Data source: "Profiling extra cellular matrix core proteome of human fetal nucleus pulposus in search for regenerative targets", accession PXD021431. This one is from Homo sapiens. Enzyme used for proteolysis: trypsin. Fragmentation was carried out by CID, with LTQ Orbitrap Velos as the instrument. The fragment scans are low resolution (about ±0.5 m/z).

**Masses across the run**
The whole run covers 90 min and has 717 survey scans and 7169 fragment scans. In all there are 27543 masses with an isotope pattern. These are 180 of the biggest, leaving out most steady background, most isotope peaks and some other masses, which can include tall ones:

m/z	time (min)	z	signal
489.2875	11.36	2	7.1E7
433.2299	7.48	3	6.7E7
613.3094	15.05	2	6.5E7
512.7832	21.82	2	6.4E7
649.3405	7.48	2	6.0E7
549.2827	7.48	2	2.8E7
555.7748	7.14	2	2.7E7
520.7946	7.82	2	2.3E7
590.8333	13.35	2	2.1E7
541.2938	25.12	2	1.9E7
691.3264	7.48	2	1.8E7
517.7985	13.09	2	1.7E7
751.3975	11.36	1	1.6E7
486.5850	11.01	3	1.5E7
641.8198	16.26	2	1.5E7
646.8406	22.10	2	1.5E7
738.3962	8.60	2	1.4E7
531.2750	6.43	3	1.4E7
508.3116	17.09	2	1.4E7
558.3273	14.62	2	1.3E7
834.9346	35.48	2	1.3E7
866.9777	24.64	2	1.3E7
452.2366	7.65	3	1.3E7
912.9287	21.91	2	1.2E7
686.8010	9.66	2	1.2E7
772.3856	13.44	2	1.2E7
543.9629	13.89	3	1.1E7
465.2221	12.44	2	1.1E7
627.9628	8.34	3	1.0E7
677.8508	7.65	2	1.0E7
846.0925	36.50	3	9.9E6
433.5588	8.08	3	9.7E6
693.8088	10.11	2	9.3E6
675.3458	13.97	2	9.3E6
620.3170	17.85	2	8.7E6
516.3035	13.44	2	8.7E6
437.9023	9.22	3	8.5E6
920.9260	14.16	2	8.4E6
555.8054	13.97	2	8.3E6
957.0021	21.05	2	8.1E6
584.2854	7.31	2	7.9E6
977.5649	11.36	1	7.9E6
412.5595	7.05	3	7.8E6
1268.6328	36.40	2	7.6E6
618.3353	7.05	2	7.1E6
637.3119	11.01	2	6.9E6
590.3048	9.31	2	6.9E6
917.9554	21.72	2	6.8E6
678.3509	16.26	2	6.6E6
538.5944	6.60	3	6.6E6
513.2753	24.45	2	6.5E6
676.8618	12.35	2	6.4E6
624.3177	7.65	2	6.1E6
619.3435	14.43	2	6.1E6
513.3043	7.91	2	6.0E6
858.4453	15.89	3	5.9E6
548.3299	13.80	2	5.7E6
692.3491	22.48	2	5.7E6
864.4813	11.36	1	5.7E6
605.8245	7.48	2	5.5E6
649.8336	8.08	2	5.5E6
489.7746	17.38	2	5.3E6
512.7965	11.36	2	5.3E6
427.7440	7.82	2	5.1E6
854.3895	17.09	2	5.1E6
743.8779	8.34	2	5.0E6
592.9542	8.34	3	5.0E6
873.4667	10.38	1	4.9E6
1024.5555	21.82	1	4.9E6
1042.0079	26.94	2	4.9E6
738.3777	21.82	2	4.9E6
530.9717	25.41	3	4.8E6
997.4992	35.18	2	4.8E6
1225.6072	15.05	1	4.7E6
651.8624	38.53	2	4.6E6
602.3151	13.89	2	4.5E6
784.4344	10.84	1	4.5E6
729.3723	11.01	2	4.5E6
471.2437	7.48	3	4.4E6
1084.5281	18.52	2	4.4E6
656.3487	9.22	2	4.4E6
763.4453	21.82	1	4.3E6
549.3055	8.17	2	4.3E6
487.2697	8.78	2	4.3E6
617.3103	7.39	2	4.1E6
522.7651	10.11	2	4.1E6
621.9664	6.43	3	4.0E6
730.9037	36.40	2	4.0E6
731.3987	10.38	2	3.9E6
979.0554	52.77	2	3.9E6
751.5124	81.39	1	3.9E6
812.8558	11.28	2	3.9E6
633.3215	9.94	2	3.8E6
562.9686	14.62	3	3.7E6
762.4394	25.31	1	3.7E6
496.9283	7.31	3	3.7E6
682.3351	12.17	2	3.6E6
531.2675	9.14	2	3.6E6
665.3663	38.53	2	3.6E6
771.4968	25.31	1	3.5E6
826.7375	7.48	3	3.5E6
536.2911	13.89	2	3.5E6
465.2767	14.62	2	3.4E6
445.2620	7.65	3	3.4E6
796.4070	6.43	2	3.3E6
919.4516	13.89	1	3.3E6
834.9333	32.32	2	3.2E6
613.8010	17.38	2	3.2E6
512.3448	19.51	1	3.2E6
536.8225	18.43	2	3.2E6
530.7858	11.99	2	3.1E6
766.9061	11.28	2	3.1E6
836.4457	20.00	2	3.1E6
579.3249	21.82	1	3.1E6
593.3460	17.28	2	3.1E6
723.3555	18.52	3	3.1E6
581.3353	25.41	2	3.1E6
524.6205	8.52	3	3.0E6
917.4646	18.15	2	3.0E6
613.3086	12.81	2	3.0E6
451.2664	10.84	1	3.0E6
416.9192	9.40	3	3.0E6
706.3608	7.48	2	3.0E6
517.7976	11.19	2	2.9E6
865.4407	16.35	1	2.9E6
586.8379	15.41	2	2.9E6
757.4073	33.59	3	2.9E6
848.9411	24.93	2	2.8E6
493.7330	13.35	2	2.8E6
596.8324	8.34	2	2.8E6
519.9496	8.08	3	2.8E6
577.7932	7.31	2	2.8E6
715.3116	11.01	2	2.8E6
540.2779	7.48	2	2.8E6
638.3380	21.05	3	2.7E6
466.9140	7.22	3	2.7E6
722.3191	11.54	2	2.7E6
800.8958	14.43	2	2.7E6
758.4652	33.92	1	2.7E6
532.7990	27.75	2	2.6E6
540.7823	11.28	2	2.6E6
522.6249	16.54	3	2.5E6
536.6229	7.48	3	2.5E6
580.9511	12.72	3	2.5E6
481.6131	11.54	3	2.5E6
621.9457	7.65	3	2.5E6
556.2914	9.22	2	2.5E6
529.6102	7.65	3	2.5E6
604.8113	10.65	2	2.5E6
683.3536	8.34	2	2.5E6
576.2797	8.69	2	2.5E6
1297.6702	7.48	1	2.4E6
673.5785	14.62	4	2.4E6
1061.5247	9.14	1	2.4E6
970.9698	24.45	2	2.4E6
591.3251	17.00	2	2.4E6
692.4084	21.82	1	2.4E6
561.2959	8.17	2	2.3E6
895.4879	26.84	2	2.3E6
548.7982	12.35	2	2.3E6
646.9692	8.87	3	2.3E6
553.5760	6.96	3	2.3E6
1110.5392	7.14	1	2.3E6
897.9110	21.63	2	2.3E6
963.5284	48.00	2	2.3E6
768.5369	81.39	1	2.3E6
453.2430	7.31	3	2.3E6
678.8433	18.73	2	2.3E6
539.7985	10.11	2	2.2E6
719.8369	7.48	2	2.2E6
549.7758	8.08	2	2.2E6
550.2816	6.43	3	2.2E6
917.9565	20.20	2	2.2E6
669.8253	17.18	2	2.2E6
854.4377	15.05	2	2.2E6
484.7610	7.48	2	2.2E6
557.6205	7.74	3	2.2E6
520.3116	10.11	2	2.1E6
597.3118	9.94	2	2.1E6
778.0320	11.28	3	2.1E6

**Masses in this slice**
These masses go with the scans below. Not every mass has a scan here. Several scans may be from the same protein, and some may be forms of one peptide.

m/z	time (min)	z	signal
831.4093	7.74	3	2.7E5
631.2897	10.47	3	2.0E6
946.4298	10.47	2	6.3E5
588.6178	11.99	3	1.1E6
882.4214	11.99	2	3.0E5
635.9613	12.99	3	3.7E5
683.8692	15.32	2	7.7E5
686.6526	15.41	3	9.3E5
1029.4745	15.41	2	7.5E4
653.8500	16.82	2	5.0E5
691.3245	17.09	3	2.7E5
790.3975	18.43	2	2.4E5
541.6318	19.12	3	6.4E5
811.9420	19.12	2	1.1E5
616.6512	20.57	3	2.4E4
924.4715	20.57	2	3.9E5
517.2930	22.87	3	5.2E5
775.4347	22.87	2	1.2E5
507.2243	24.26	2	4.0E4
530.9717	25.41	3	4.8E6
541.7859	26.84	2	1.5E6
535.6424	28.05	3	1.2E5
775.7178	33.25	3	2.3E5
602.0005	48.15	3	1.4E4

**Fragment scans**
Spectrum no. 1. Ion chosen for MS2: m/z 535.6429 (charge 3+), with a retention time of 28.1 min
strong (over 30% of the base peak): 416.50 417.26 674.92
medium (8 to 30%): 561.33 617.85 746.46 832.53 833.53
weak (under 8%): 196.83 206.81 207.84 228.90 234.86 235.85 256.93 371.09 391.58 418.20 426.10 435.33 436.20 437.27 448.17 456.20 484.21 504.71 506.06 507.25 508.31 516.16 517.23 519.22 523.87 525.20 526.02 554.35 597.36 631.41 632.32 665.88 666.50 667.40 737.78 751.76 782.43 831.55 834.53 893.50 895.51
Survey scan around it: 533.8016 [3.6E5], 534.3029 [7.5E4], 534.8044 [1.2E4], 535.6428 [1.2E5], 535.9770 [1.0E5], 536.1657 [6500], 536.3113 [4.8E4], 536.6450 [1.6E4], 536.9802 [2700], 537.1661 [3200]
Candidate sequences:
1. LE[Methyl]NLLLLDLQHNR, probability 90%
Peak assignments: 674.92 = y11^2, 746.46 = y12^2, 561.33 = y9^2, 617.85 = y10^2, 504.71 = y8^2, 448.17 = y7^2, 371.09 = b3

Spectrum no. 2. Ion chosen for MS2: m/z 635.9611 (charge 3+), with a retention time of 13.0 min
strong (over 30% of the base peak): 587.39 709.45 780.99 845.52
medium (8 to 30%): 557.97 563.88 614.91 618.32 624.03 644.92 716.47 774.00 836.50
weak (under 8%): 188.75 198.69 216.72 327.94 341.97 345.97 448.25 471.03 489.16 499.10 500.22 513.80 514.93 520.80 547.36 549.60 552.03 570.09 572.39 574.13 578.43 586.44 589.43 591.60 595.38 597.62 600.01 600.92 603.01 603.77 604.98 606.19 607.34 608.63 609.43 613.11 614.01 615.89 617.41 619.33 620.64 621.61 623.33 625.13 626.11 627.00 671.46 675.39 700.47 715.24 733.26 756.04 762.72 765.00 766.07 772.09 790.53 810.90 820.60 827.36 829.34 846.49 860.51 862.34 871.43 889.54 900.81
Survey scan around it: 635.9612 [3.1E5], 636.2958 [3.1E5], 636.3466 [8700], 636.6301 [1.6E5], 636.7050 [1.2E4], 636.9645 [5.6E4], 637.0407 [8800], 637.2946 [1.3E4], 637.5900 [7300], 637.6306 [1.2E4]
Candidate sequences:
1. DTEE[Methyl]EDFHVDQVTTVK, probability 65%
2. DTE[Methyl]EEDFHVDQVTTVK, probability 20%
3. anything else, probability 15%
Positional isomers that this scan does not fully resolve.
Peak assignments (best match): 845.52 = y14^2, 780.99 = y13^2, 709.45 = y12^2, 587.39 = y10^2, 836.50 = y14-H2O^2, 644.92 = y11^2, 618.32 = b5, 790.53 = y7, 489.16 = b4, 889.54 = y8, 675.39 = y6, 733.26 = b6, 619.33 = b5 isotope, 547.36 = y5, 448.25 = y4

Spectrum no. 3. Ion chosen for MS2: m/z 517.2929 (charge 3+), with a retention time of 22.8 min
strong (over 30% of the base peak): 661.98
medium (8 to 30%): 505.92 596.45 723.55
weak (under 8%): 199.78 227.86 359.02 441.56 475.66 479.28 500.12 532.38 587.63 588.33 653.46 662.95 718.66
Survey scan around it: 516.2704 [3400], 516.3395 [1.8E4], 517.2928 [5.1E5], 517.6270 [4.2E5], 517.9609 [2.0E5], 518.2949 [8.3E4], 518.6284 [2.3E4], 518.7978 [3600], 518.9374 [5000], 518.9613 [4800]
Candidate sequences:
1. NLMQLNLAHNILR, probability 99%
Peak assignments: 661.98 = y11^2, 723.55 = y6, 596.45 = y10^2, 532.38 = y9^2, 227.86 = b2, 479.28 = y12^3, 359.02 = b3, 475.66 = y8^2

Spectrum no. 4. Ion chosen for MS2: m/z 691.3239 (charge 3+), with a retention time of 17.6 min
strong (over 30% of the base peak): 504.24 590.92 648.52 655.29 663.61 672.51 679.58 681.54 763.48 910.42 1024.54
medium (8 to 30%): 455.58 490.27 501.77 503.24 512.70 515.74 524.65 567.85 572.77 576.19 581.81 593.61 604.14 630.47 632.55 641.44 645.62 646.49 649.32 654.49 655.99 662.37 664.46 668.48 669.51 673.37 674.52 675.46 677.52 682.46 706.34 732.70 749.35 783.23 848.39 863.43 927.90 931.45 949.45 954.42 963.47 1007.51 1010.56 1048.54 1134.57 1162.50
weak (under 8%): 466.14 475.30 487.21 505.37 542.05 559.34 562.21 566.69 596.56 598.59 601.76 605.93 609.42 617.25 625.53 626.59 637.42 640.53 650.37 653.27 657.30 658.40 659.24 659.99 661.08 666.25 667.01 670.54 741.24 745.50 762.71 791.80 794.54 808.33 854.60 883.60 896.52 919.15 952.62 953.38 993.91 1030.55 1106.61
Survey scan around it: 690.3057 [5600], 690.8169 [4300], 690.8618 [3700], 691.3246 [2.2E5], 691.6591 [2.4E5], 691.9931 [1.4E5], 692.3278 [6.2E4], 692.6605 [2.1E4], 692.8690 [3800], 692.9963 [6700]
Candidate sequences:
1. LYHSEAFTVNFGDTE[Methyl]EAK, probability 70%
2. LYHSEAFTVNFGDTEE[Methyl]AK, probability 20%
Positional isomers that this scan does not fully resolve.
Peak assignments (best match): 763.48 = y7, 655.29 = b11^2, 1024.54 = y9, 910.42 = y8, 646.49 = b11-H2O^2, 581.81 = b10^2, 949.45 = b8, 963.47 = b17^2, 1048.54 = b9, 706.34 = y6, 512.70 = y9^2, 931.45 = b8-H2O, 927.90 = b16^2, 848.39 = b7, 1162.50 = b10, 490.27 = y4, 863.43 = b15^2, 1030.55 = b9-H2O

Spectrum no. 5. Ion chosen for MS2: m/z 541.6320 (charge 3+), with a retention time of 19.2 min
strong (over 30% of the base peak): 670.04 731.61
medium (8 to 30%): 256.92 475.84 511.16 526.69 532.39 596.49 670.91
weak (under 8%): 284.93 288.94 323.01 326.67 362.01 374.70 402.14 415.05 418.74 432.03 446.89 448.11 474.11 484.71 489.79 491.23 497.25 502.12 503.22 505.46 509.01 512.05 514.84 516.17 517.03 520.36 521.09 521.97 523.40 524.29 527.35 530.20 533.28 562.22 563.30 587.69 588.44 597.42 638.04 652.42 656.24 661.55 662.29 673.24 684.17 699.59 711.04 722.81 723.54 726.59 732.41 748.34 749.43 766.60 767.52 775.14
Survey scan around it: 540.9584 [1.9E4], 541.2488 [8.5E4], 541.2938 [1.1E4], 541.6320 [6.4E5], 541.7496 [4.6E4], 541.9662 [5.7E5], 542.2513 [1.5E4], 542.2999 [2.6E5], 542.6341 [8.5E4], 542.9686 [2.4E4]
Compared with scan 3, the neutral mass is about 73.02 Da heavier. Recurring here: that scan's y6, y8^2, y9^2 and y10^2.
Candidate sequences:
1. [Carbamidomethyl]-NLM[Oxidation]QLNLAHNILR, probability 85%
2. anything else, probability 15%
Peak assignments: 670.04 = y11^2, 596.49 = y10^2, 532.39 = y9^2, 475.84 = y8^2, 726.59 = y12^2, 418.74 = y7^2, 652.42 = y5, 723.54 = y6

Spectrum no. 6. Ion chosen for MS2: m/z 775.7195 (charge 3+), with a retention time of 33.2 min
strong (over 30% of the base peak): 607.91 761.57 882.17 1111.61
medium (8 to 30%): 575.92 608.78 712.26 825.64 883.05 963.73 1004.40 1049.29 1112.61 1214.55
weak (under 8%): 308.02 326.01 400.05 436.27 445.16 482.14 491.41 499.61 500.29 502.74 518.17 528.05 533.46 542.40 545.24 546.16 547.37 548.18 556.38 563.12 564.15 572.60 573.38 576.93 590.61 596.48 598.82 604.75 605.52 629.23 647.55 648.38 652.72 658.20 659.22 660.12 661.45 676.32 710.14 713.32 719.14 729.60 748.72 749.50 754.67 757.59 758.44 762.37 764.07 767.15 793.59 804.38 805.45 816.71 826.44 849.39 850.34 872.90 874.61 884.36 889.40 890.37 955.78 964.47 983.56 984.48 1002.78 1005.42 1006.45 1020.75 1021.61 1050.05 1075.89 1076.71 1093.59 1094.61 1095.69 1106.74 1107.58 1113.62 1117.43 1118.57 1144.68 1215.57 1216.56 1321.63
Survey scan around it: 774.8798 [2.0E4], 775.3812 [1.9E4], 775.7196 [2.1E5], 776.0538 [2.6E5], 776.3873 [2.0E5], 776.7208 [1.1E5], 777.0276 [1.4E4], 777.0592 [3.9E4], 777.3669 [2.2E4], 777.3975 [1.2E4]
Candidate sequences:
1. LDGNYLKPPIPLDLM[Oxidation]MC[Propionamide]FR at M+2, probability 60%
2. LDGNYLKPPIPLDLMM[Oxidation]C[Propionamide]FR at M+2, probability 25%
3. anything else, probability 15%
Positional isomers that this scan does not fully resolve.
Peak assignments (best match): 1111.61 = b10, 1112.61 = b10 isotope, 712.26 = y11^2, 804.38 = b7, 563.12 = b5, 661.45 = b12^2, 676.32 = b6, 719.14 = b13^2, 1093.59 = b10-H2O, 556.38 = b10^2, 604.75 = b11^2, 805.45 = b7 isotope, 564.15 = b5 isotope

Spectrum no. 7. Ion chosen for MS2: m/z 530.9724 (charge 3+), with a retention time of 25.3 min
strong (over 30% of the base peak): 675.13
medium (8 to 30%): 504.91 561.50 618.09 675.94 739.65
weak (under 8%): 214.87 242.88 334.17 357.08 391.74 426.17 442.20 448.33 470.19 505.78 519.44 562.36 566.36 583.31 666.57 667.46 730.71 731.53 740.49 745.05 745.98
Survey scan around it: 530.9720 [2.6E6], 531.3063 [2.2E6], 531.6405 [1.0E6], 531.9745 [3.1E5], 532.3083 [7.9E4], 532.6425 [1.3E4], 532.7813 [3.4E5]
Compared with scan 1, the neutral mass is about 14.01 Da lighter. Recurring here: scan 1's y7^2, y8^2, y9^2, y10^2 and y11^2. Moved by the same mass, divided by the ion's charge: scan 1's b3 to 357.08, y12^2 to 739.65.
Candidate sequences:
1. LENLLLLDLQHNR, probability 99%
Peak assignments: 675.13 = y11^2, 561.50 = y9^2, 739.65 = y12^2, 504.91 = y8^2, 618.09 = y10^2, 448.33 = y7^2, 357.08 = b3, 470.19 = b4, 519.44 = b9^2, 442.20 = a4, 583.31 = b5, 426.17 = y3

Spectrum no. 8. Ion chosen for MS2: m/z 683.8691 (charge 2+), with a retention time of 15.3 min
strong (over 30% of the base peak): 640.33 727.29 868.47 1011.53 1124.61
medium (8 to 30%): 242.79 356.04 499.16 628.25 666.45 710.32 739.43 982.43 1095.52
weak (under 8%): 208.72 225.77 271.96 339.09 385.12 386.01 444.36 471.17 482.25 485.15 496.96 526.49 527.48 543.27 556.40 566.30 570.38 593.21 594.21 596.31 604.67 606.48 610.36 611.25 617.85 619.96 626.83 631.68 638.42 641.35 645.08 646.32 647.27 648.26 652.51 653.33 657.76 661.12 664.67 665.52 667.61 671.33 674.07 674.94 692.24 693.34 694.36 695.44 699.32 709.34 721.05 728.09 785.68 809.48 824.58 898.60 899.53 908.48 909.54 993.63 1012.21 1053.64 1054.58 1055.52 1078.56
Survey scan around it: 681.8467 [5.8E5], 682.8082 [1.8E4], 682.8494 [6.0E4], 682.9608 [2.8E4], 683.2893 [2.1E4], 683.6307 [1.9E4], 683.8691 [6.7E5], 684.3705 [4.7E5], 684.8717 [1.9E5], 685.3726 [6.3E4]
Candidate sequences:
1. NQLE[Methyl]EVPSALPR, probability 90%
Peak assignments: 640.33 = y6, 1011.53 = y9, 1124.61 = y10, 868.47 = y8, 727.29 = b6, 739.43 = y7, 1095.52 = b10, 710.32 = b6-NH3, 628.25 = b5, 356.04 = b3, 499.16 = b4, 982.43 = b9, 385.12 = y3, 674.94 = p-H2O^2, 709.34 = b6-H2O, 611.25 = b5-NH3, 699.32 = a6, 543.27 = y5, 641.35 = y6 isotope, 386.01 = y3 isotope

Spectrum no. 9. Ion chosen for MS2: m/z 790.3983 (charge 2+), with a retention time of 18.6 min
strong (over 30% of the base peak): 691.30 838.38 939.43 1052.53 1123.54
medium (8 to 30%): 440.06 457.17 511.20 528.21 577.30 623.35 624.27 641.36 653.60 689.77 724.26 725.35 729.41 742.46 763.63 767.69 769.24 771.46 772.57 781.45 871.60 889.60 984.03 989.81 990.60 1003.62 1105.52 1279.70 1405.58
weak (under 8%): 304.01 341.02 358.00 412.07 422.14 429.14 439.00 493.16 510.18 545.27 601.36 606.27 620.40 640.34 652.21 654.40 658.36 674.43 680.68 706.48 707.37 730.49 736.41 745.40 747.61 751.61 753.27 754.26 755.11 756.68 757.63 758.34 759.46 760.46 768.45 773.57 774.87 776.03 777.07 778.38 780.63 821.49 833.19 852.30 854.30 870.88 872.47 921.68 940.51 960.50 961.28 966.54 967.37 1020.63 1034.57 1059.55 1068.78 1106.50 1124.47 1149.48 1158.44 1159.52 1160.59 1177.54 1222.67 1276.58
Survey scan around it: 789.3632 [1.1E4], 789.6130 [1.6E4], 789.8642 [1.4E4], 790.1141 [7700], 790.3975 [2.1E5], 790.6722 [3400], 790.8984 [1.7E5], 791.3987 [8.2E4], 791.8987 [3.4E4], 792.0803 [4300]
Candidate sequences:
1. SNVGVALTFNC[Propionamide]VER, probability 99%
Peak assignments: 939.43 = y7, 1123.54 = y9, 838.38 = y6, 1052.53 = y8, 691.30 = y5, 624.27 = b7-NH3, 1279.70 = y11, 689.77 = y12^2, 725.35 = b8-NH3, 511.20 = b6-NH3, 781.45 = p-H2O^2, 641.36 = b7, 577.30 = y4, 742.46 = b8, 457.17 = b5, 1105.52 = y9-H2O, 528.21 = b6, 440.06 = b5-NH3, 1003.62 = b10, 889.60 = b9, 623.35 = b7-H2O, 1405.58 = b13, 940.51 = y7 isotope, 1159.52 = b11-H2O, 1222.67 = y10, 510.18 = b6-H2O, 1124.47 = y9 isotope, 640.34 = y11^2, 1034.57 = y8-H2O, 1276.58 = b12, 1177.54 = b11

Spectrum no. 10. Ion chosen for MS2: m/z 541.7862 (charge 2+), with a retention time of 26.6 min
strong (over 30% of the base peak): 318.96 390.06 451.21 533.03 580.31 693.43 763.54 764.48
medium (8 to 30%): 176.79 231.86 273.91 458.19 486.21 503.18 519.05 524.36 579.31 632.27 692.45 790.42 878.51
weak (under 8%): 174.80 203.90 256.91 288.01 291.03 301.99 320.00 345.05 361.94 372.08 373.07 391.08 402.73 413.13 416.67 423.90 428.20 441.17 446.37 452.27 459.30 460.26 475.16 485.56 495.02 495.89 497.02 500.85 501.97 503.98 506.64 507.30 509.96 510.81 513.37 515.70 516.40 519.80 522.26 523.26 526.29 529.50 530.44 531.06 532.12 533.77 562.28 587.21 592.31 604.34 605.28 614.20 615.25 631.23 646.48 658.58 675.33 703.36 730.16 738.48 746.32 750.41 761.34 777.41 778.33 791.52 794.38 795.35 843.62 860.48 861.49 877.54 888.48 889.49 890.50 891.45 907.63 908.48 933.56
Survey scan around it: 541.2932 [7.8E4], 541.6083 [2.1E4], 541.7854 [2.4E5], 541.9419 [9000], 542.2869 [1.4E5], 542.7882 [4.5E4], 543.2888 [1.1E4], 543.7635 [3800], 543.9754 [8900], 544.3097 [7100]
Candidate sequences: unknown

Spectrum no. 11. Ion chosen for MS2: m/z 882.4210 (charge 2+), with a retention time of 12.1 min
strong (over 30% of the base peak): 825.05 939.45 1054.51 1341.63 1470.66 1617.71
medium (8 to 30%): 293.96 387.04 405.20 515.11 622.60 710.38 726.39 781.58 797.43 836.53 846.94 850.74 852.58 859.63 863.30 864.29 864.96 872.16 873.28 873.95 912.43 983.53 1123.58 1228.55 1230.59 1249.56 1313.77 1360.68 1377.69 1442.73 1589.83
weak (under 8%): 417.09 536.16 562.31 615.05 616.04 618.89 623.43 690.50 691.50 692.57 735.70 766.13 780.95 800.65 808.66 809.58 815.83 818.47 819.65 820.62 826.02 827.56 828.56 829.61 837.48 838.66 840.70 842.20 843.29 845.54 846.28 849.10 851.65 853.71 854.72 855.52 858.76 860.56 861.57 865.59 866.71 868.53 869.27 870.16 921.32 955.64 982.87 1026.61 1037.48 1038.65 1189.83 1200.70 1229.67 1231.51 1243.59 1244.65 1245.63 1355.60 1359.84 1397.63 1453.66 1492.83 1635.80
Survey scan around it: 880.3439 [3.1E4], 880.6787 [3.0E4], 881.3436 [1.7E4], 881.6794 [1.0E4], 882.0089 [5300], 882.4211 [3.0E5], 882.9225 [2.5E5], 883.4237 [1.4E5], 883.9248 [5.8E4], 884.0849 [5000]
Candidate sequences:
1. DRDQPNVSAAC[Propionamide]LEFK, probability 99%
Peak assignments: 825.05 = y14^2, 1470.66 = b13, 1054.51 = b10, 939.45 = y8, 1617.71 = b14, 1341.63 = b12, 1249.56 = y11, 1228.55 = b11, 983.53 = b9, 1360.68 = y12-NH3, 387.04 = b3, 797.43 = a7, 1377.69 = y12, 873.28 = p-H2O^2, 912.43 = b8, 710.38 = y5, 852.58 = y7, 515.11 = b4, 781.58 = y6, 726.39 = b6, 405.20 = y3-H2O, 1038.65 = y9, 1492.83 = y13, 853.71 = y7 isotope, 1453.66 = b13-NH3, 1229.67 = b11 isotope, 1037.48 = b10-NH3

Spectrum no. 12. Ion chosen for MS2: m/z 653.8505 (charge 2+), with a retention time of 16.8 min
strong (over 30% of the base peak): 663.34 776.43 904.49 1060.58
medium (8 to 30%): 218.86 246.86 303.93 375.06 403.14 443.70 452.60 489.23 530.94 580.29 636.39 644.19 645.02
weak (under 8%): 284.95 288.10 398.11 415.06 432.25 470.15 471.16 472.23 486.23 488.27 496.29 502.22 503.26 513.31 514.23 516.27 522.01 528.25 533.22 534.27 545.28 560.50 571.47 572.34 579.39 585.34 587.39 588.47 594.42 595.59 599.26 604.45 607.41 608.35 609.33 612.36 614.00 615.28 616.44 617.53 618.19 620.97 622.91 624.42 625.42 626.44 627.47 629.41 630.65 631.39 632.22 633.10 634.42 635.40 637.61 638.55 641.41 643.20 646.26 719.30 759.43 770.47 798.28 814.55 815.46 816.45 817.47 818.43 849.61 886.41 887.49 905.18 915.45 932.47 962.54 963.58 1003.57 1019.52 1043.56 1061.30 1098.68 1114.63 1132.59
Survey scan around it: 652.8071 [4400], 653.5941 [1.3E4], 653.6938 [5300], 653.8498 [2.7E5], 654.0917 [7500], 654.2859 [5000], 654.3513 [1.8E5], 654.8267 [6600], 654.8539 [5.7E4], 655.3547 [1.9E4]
Candidate sequences:
1. FVGVQLC[Propionamide]NSLR, probability 99%
Peak assignments: 904.49 = y7, 1060.58 = y9, 776.43 = y6, 663.34 = y5, 375.06 = y3, 530.94 = y9^2, 644.19 = b6, 489.23 = y4, 218.86 = a2, 303.93 = b3, 246.86 = b2, 403.14 = b4, 452.60 = y7^2, 443.70 = y7-H2O^2, 580.29 = y10^2, 1003.57 = y8, 887.49 = y7-NH3, 818.43 = b7, 626.44 = b6-H2O, 1043.56 = y9-NH3, 471.16 = y4-H2O, 1132.59 = b10, 886.41 = y7-H2O, 514.23 = b5-NH3, 502.22 = y8^2, 288.10 = y2, 932.47 = b8, 1019.52 = b9, 513.31 = b5-H2O

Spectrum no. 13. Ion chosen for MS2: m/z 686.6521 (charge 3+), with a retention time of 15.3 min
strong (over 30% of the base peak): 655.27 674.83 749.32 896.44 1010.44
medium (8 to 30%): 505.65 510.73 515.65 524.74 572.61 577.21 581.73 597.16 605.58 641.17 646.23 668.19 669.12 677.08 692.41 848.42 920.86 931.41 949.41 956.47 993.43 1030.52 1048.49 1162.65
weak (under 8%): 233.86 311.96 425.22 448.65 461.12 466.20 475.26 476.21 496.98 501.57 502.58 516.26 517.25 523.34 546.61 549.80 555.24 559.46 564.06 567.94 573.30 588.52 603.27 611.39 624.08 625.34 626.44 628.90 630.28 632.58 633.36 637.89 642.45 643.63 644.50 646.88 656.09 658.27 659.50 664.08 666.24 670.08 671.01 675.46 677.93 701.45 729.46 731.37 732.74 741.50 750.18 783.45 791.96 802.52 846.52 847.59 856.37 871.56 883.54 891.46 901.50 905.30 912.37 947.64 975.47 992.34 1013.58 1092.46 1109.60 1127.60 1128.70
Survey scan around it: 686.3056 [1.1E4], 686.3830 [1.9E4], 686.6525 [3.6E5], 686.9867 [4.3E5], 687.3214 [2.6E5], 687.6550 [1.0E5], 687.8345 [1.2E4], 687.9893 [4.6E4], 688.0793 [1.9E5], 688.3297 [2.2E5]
Candidate sequences:
1. LYHSEAFTVNFGDTEEAK, probability 99%
Peak assignments: 749.32 = y7, 1010.44 = y9, 655.27 = b11^2, 674.83 = b12-H2O^2, 896.44 = y8, 515.65 = b9-H2O^2, 949.41 = b8, 646.23 = b11-H2O^2, 581.73 = b10^2, 1048.49 = b9, 993.43 = y9-NH3, 505.65 = y9^2, 1162.65 = b10, 848.42 = b7, 577.21 = y5, 524.74 = b9^2, 920.86 = b16^2, 931.41 = b8-H2O, 956.47 = b17^2, 1030.52 = b9-H2O, 605.58 = y11^2, 692.41 = y6, 555.24 = y10^2, 856.37 = b15^2, 1109.60 = y10, 891.46 = y16^2, 750.18 = y7 isotope, 630.28 = b5

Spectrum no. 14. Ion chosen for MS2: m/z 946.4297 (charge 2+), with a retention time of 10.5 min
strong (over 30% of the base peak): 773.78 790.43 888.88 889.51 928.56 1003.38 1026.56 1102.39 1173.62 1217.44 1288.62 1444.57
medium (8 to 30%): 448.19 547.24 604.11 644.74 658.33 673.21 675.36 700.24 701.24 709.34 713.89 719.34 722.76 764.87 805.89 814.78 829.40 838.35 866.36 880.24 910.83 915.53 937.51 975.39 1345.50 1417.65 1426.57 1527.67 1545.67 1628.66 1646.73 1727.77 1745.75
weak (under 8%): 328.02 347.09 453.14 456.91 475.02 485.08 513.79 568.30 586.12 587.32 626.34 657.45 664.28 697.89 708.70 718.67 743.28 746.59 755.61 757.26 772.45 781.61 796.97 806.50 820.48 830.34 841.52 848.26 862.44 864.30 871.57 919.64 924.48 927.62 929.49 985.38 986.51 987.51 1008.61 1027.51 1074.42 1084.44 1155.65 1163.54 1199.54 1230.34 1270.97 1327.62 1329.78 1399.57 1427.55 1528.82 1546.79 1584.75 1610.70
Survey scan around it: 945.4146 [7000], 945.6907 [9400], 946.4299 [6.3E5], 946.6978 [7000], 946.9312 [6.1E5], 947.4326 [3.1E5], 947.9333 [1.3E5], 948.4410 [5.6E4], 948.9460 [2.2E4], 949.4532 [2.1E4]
Candidate sequences:
1. DTEEEDFHVDQVTTVK, probability 99%
Peak assignments: 1026.56 = y9, 888.88 = y15^2, 790.43 = y7, 1173.62 = y10, 889.51 = y8, 1102.39 = b9, 1288.62 = y11, 1003.38 = b8, 1217.44 = b10, 1444.57 = b12, 773.78 = y13^2 or b13^2, 675.36 = y6, 1345.50 = b11, 838.35 = y14^2 or a7, 1417.65 = y12, 1745.75 = b15, 937.51 = p-H2O^2, 448.19 = y4, 829.40 = y14-H2O^2, 709.34 = y12^2, 658.33 = y6-NH3, 975.39 = a8, 1628.66 = b14-H2O, 722.76 = b12^2, 866.36 = b7, 1545.67 = b13, 1527.67 = b13-H2O, 673.21 = b11^2, 719.34 = b6, 644.74 = y11^2, 1727.77 = b15-H2O, 547.24 = y5, 604.11 = b5, 1646.73 = b14, 1426.57 = b12-H2O, 587.32 = y10^2, 848.26 = b7-H2O, 1027.51 = y9 isotope, 1074.42 = a9, 985.38 = b8-H2O, 1399.57 = y12-H2O, 475.02 = b4, 871.57 = y8-H2O, 1084.44 = b9-H2O, 347.09 = y3, 1327.62 = b11-H2O, 513.79 = y9^2, 657.45 = y6-H2O, 1008.61 = y9-H2O, 772.45 = y7-H2O, 328.02 = b3-H2O, 586.12 = b5-H2O, 1199.54 = b10-H2O, 1155.65 = y10-H2O, 986.51 = b8-H2O isotope, 1528.82 = b13-H2O isotope

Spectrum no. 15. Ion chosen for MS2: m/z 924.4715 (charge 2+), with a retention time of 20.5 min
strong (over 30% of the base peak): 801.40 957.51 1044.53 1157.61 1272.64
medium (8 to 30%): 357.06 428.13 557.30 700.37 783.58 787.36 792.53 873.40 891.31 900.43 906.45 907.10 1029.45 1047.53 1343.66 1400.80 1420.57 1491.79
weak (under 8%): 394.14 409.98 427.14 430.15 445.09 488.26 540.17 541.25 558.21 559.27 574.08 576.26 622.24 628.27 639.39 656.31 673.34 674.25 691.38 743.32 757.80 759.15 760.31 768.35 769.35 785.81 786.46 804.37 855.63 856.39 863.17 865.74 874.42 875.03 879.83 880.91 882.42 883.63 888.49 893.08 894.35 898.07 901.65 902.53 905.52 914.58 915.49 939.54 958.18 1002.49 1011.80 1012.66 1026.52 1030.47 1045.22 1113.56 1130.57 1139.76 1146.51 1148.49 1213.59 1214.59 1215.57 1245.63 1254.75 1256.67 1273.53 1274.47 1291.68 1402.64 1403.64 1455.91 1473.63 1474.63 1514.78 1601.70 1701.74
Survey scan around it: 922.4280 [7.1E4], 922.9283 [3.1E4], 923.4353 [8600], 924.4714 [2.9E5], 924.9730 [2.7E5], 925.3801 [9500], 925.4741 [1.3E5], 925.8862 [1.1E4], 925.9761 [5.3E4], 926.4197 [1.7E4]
Candidate sequences:
1. VFSNGADLSGVTE[Methyl]EAPLK, probability 90%
Peak assignments: 1044.53 = y10, 801.40 = y7, 957.51 = y9, 1272.64 = y12, 1157.61 = y11, 1400.80 = y14, 1491.79 = b15, 1420.57 = b14, 357.06 = y3, 1047.53 = b11, 700.37 = y6, 900.43 = y8, 428.13 = y4, 1343.66 = y13, 891.31 = b9, 792.53 = y16-H2O^2, 1029.45 = b11-H2O, 873.40 = b9-H2O, 557.30 = y5, 787.36 = b8-NH3, 1601.70 = y16, 804.37 = b8, 1473.63 = b15-H2O, 1402.64 = b14-H2O, 786.46 = b8-H2O, 691.38 = b7, 1514.78 = y15, 875.03 = y17^2, 1701.74 = b17, 1291.68 = b13, 559.27 = b6-NH3, 1148.49 = b12, 1026.52 = y10-H2O, 1130.57 = b12-H2O, 673.34 = b7-H2O, 915.49 = p-H2O^2, 488.26 = b5-NH3, 576.26 = b6, 430.15 = b4-H2O, 882.42 = y8-H2O, 939.54 = y9-H2O

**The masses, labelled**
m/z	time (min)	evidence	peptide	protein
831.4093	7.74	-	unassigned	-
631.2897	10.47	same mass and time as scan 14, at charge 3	DTEEEDFHVDQVTTVK	SERPINA1
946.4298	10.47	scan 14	DTEEEDFHVDQVTTVK	SERPINA1
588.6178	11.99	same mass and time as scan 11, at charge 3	DRDQPNVSAAC[Propionamide]LEFK	CILP
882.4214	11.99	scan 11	DRDQPNVSAAC[Propionamide]LEFK	CILP
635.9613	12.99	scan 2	DTEE[Methyl]EDFHVDQVTTVK (site uncertain)	SERPINA1
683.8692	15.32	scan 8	NQLE[Methyl]EVPSALPR	PRELP
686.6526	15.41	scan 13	LYHSEAFTVNFGDTEEAK	SERPINA1
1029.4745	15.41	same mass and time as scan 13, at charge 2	LYHSEAFTVNFGDTEEAK	SERPINA1
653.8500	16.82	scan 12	FVGVQLC[Propionamide]NSLR	ABI3BP
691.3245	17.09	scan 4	LYHSEAFTVNFGDTE[Methyl]EAK (site uncertain)	SERPINA1
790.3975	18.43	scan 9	SNVGVALTFNC[Propionamide]VER	CILP
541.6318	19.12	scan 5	[Carbamidomethyl]-NLM[Oxidation]QLNLAHNILR	PRELP
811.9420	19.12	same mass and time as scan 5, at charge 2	[Carbamidomethyl]-NLM[Oxidation]QLNLAHNILR	PRELP
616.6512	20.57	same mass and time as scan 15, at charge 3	VFSNGADLSGVTE[Methyl]EAPLK	SERPINA1
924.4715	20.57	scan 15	VFSNGADLSGVTE[Methyl]EAPLK	SERPINA1
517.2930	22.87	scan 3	NLMQLNLAHNILR	PRELP
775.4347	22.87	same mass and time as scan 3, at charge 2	NLMQLNLAHNILR	PRELP
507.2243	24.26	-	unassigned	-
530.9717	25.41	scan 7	LENLLLLDLQHNR	PRELP
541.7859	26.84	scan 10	unassigned	-
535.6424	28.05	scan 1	LE[Methyl]NLLLLDLQHNR	PRELP
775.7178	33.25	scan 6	LDGNYLKPPIPLDLM[Oxidation]MC[Propionamide]FR at M+2 (site uncertain)	PRELP
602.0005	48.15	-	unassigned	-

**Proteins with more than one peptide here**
- Scans 1, 3, 5, 6, 7 and 8: 4 peptides of Prolargin (PRELP, P51888). These scans cover residues 160-171, 194-206, 222-234 and 357-375 of its 382 residues.
- Scans 2, 4, 13, 14 and 15: 3 peptides of Alpha-1-antitrypsin (SERPINA1, P01009). These scans cover residues 161-178, 226-241 and 335-352 of its 418 residues.
- Scans 9 and 11: 2 peptides of Cartilage intermediate layer protein 1 (CILP, O75339). These scans cover residues 995-1009 and 1109-1122 of its 1184 residues.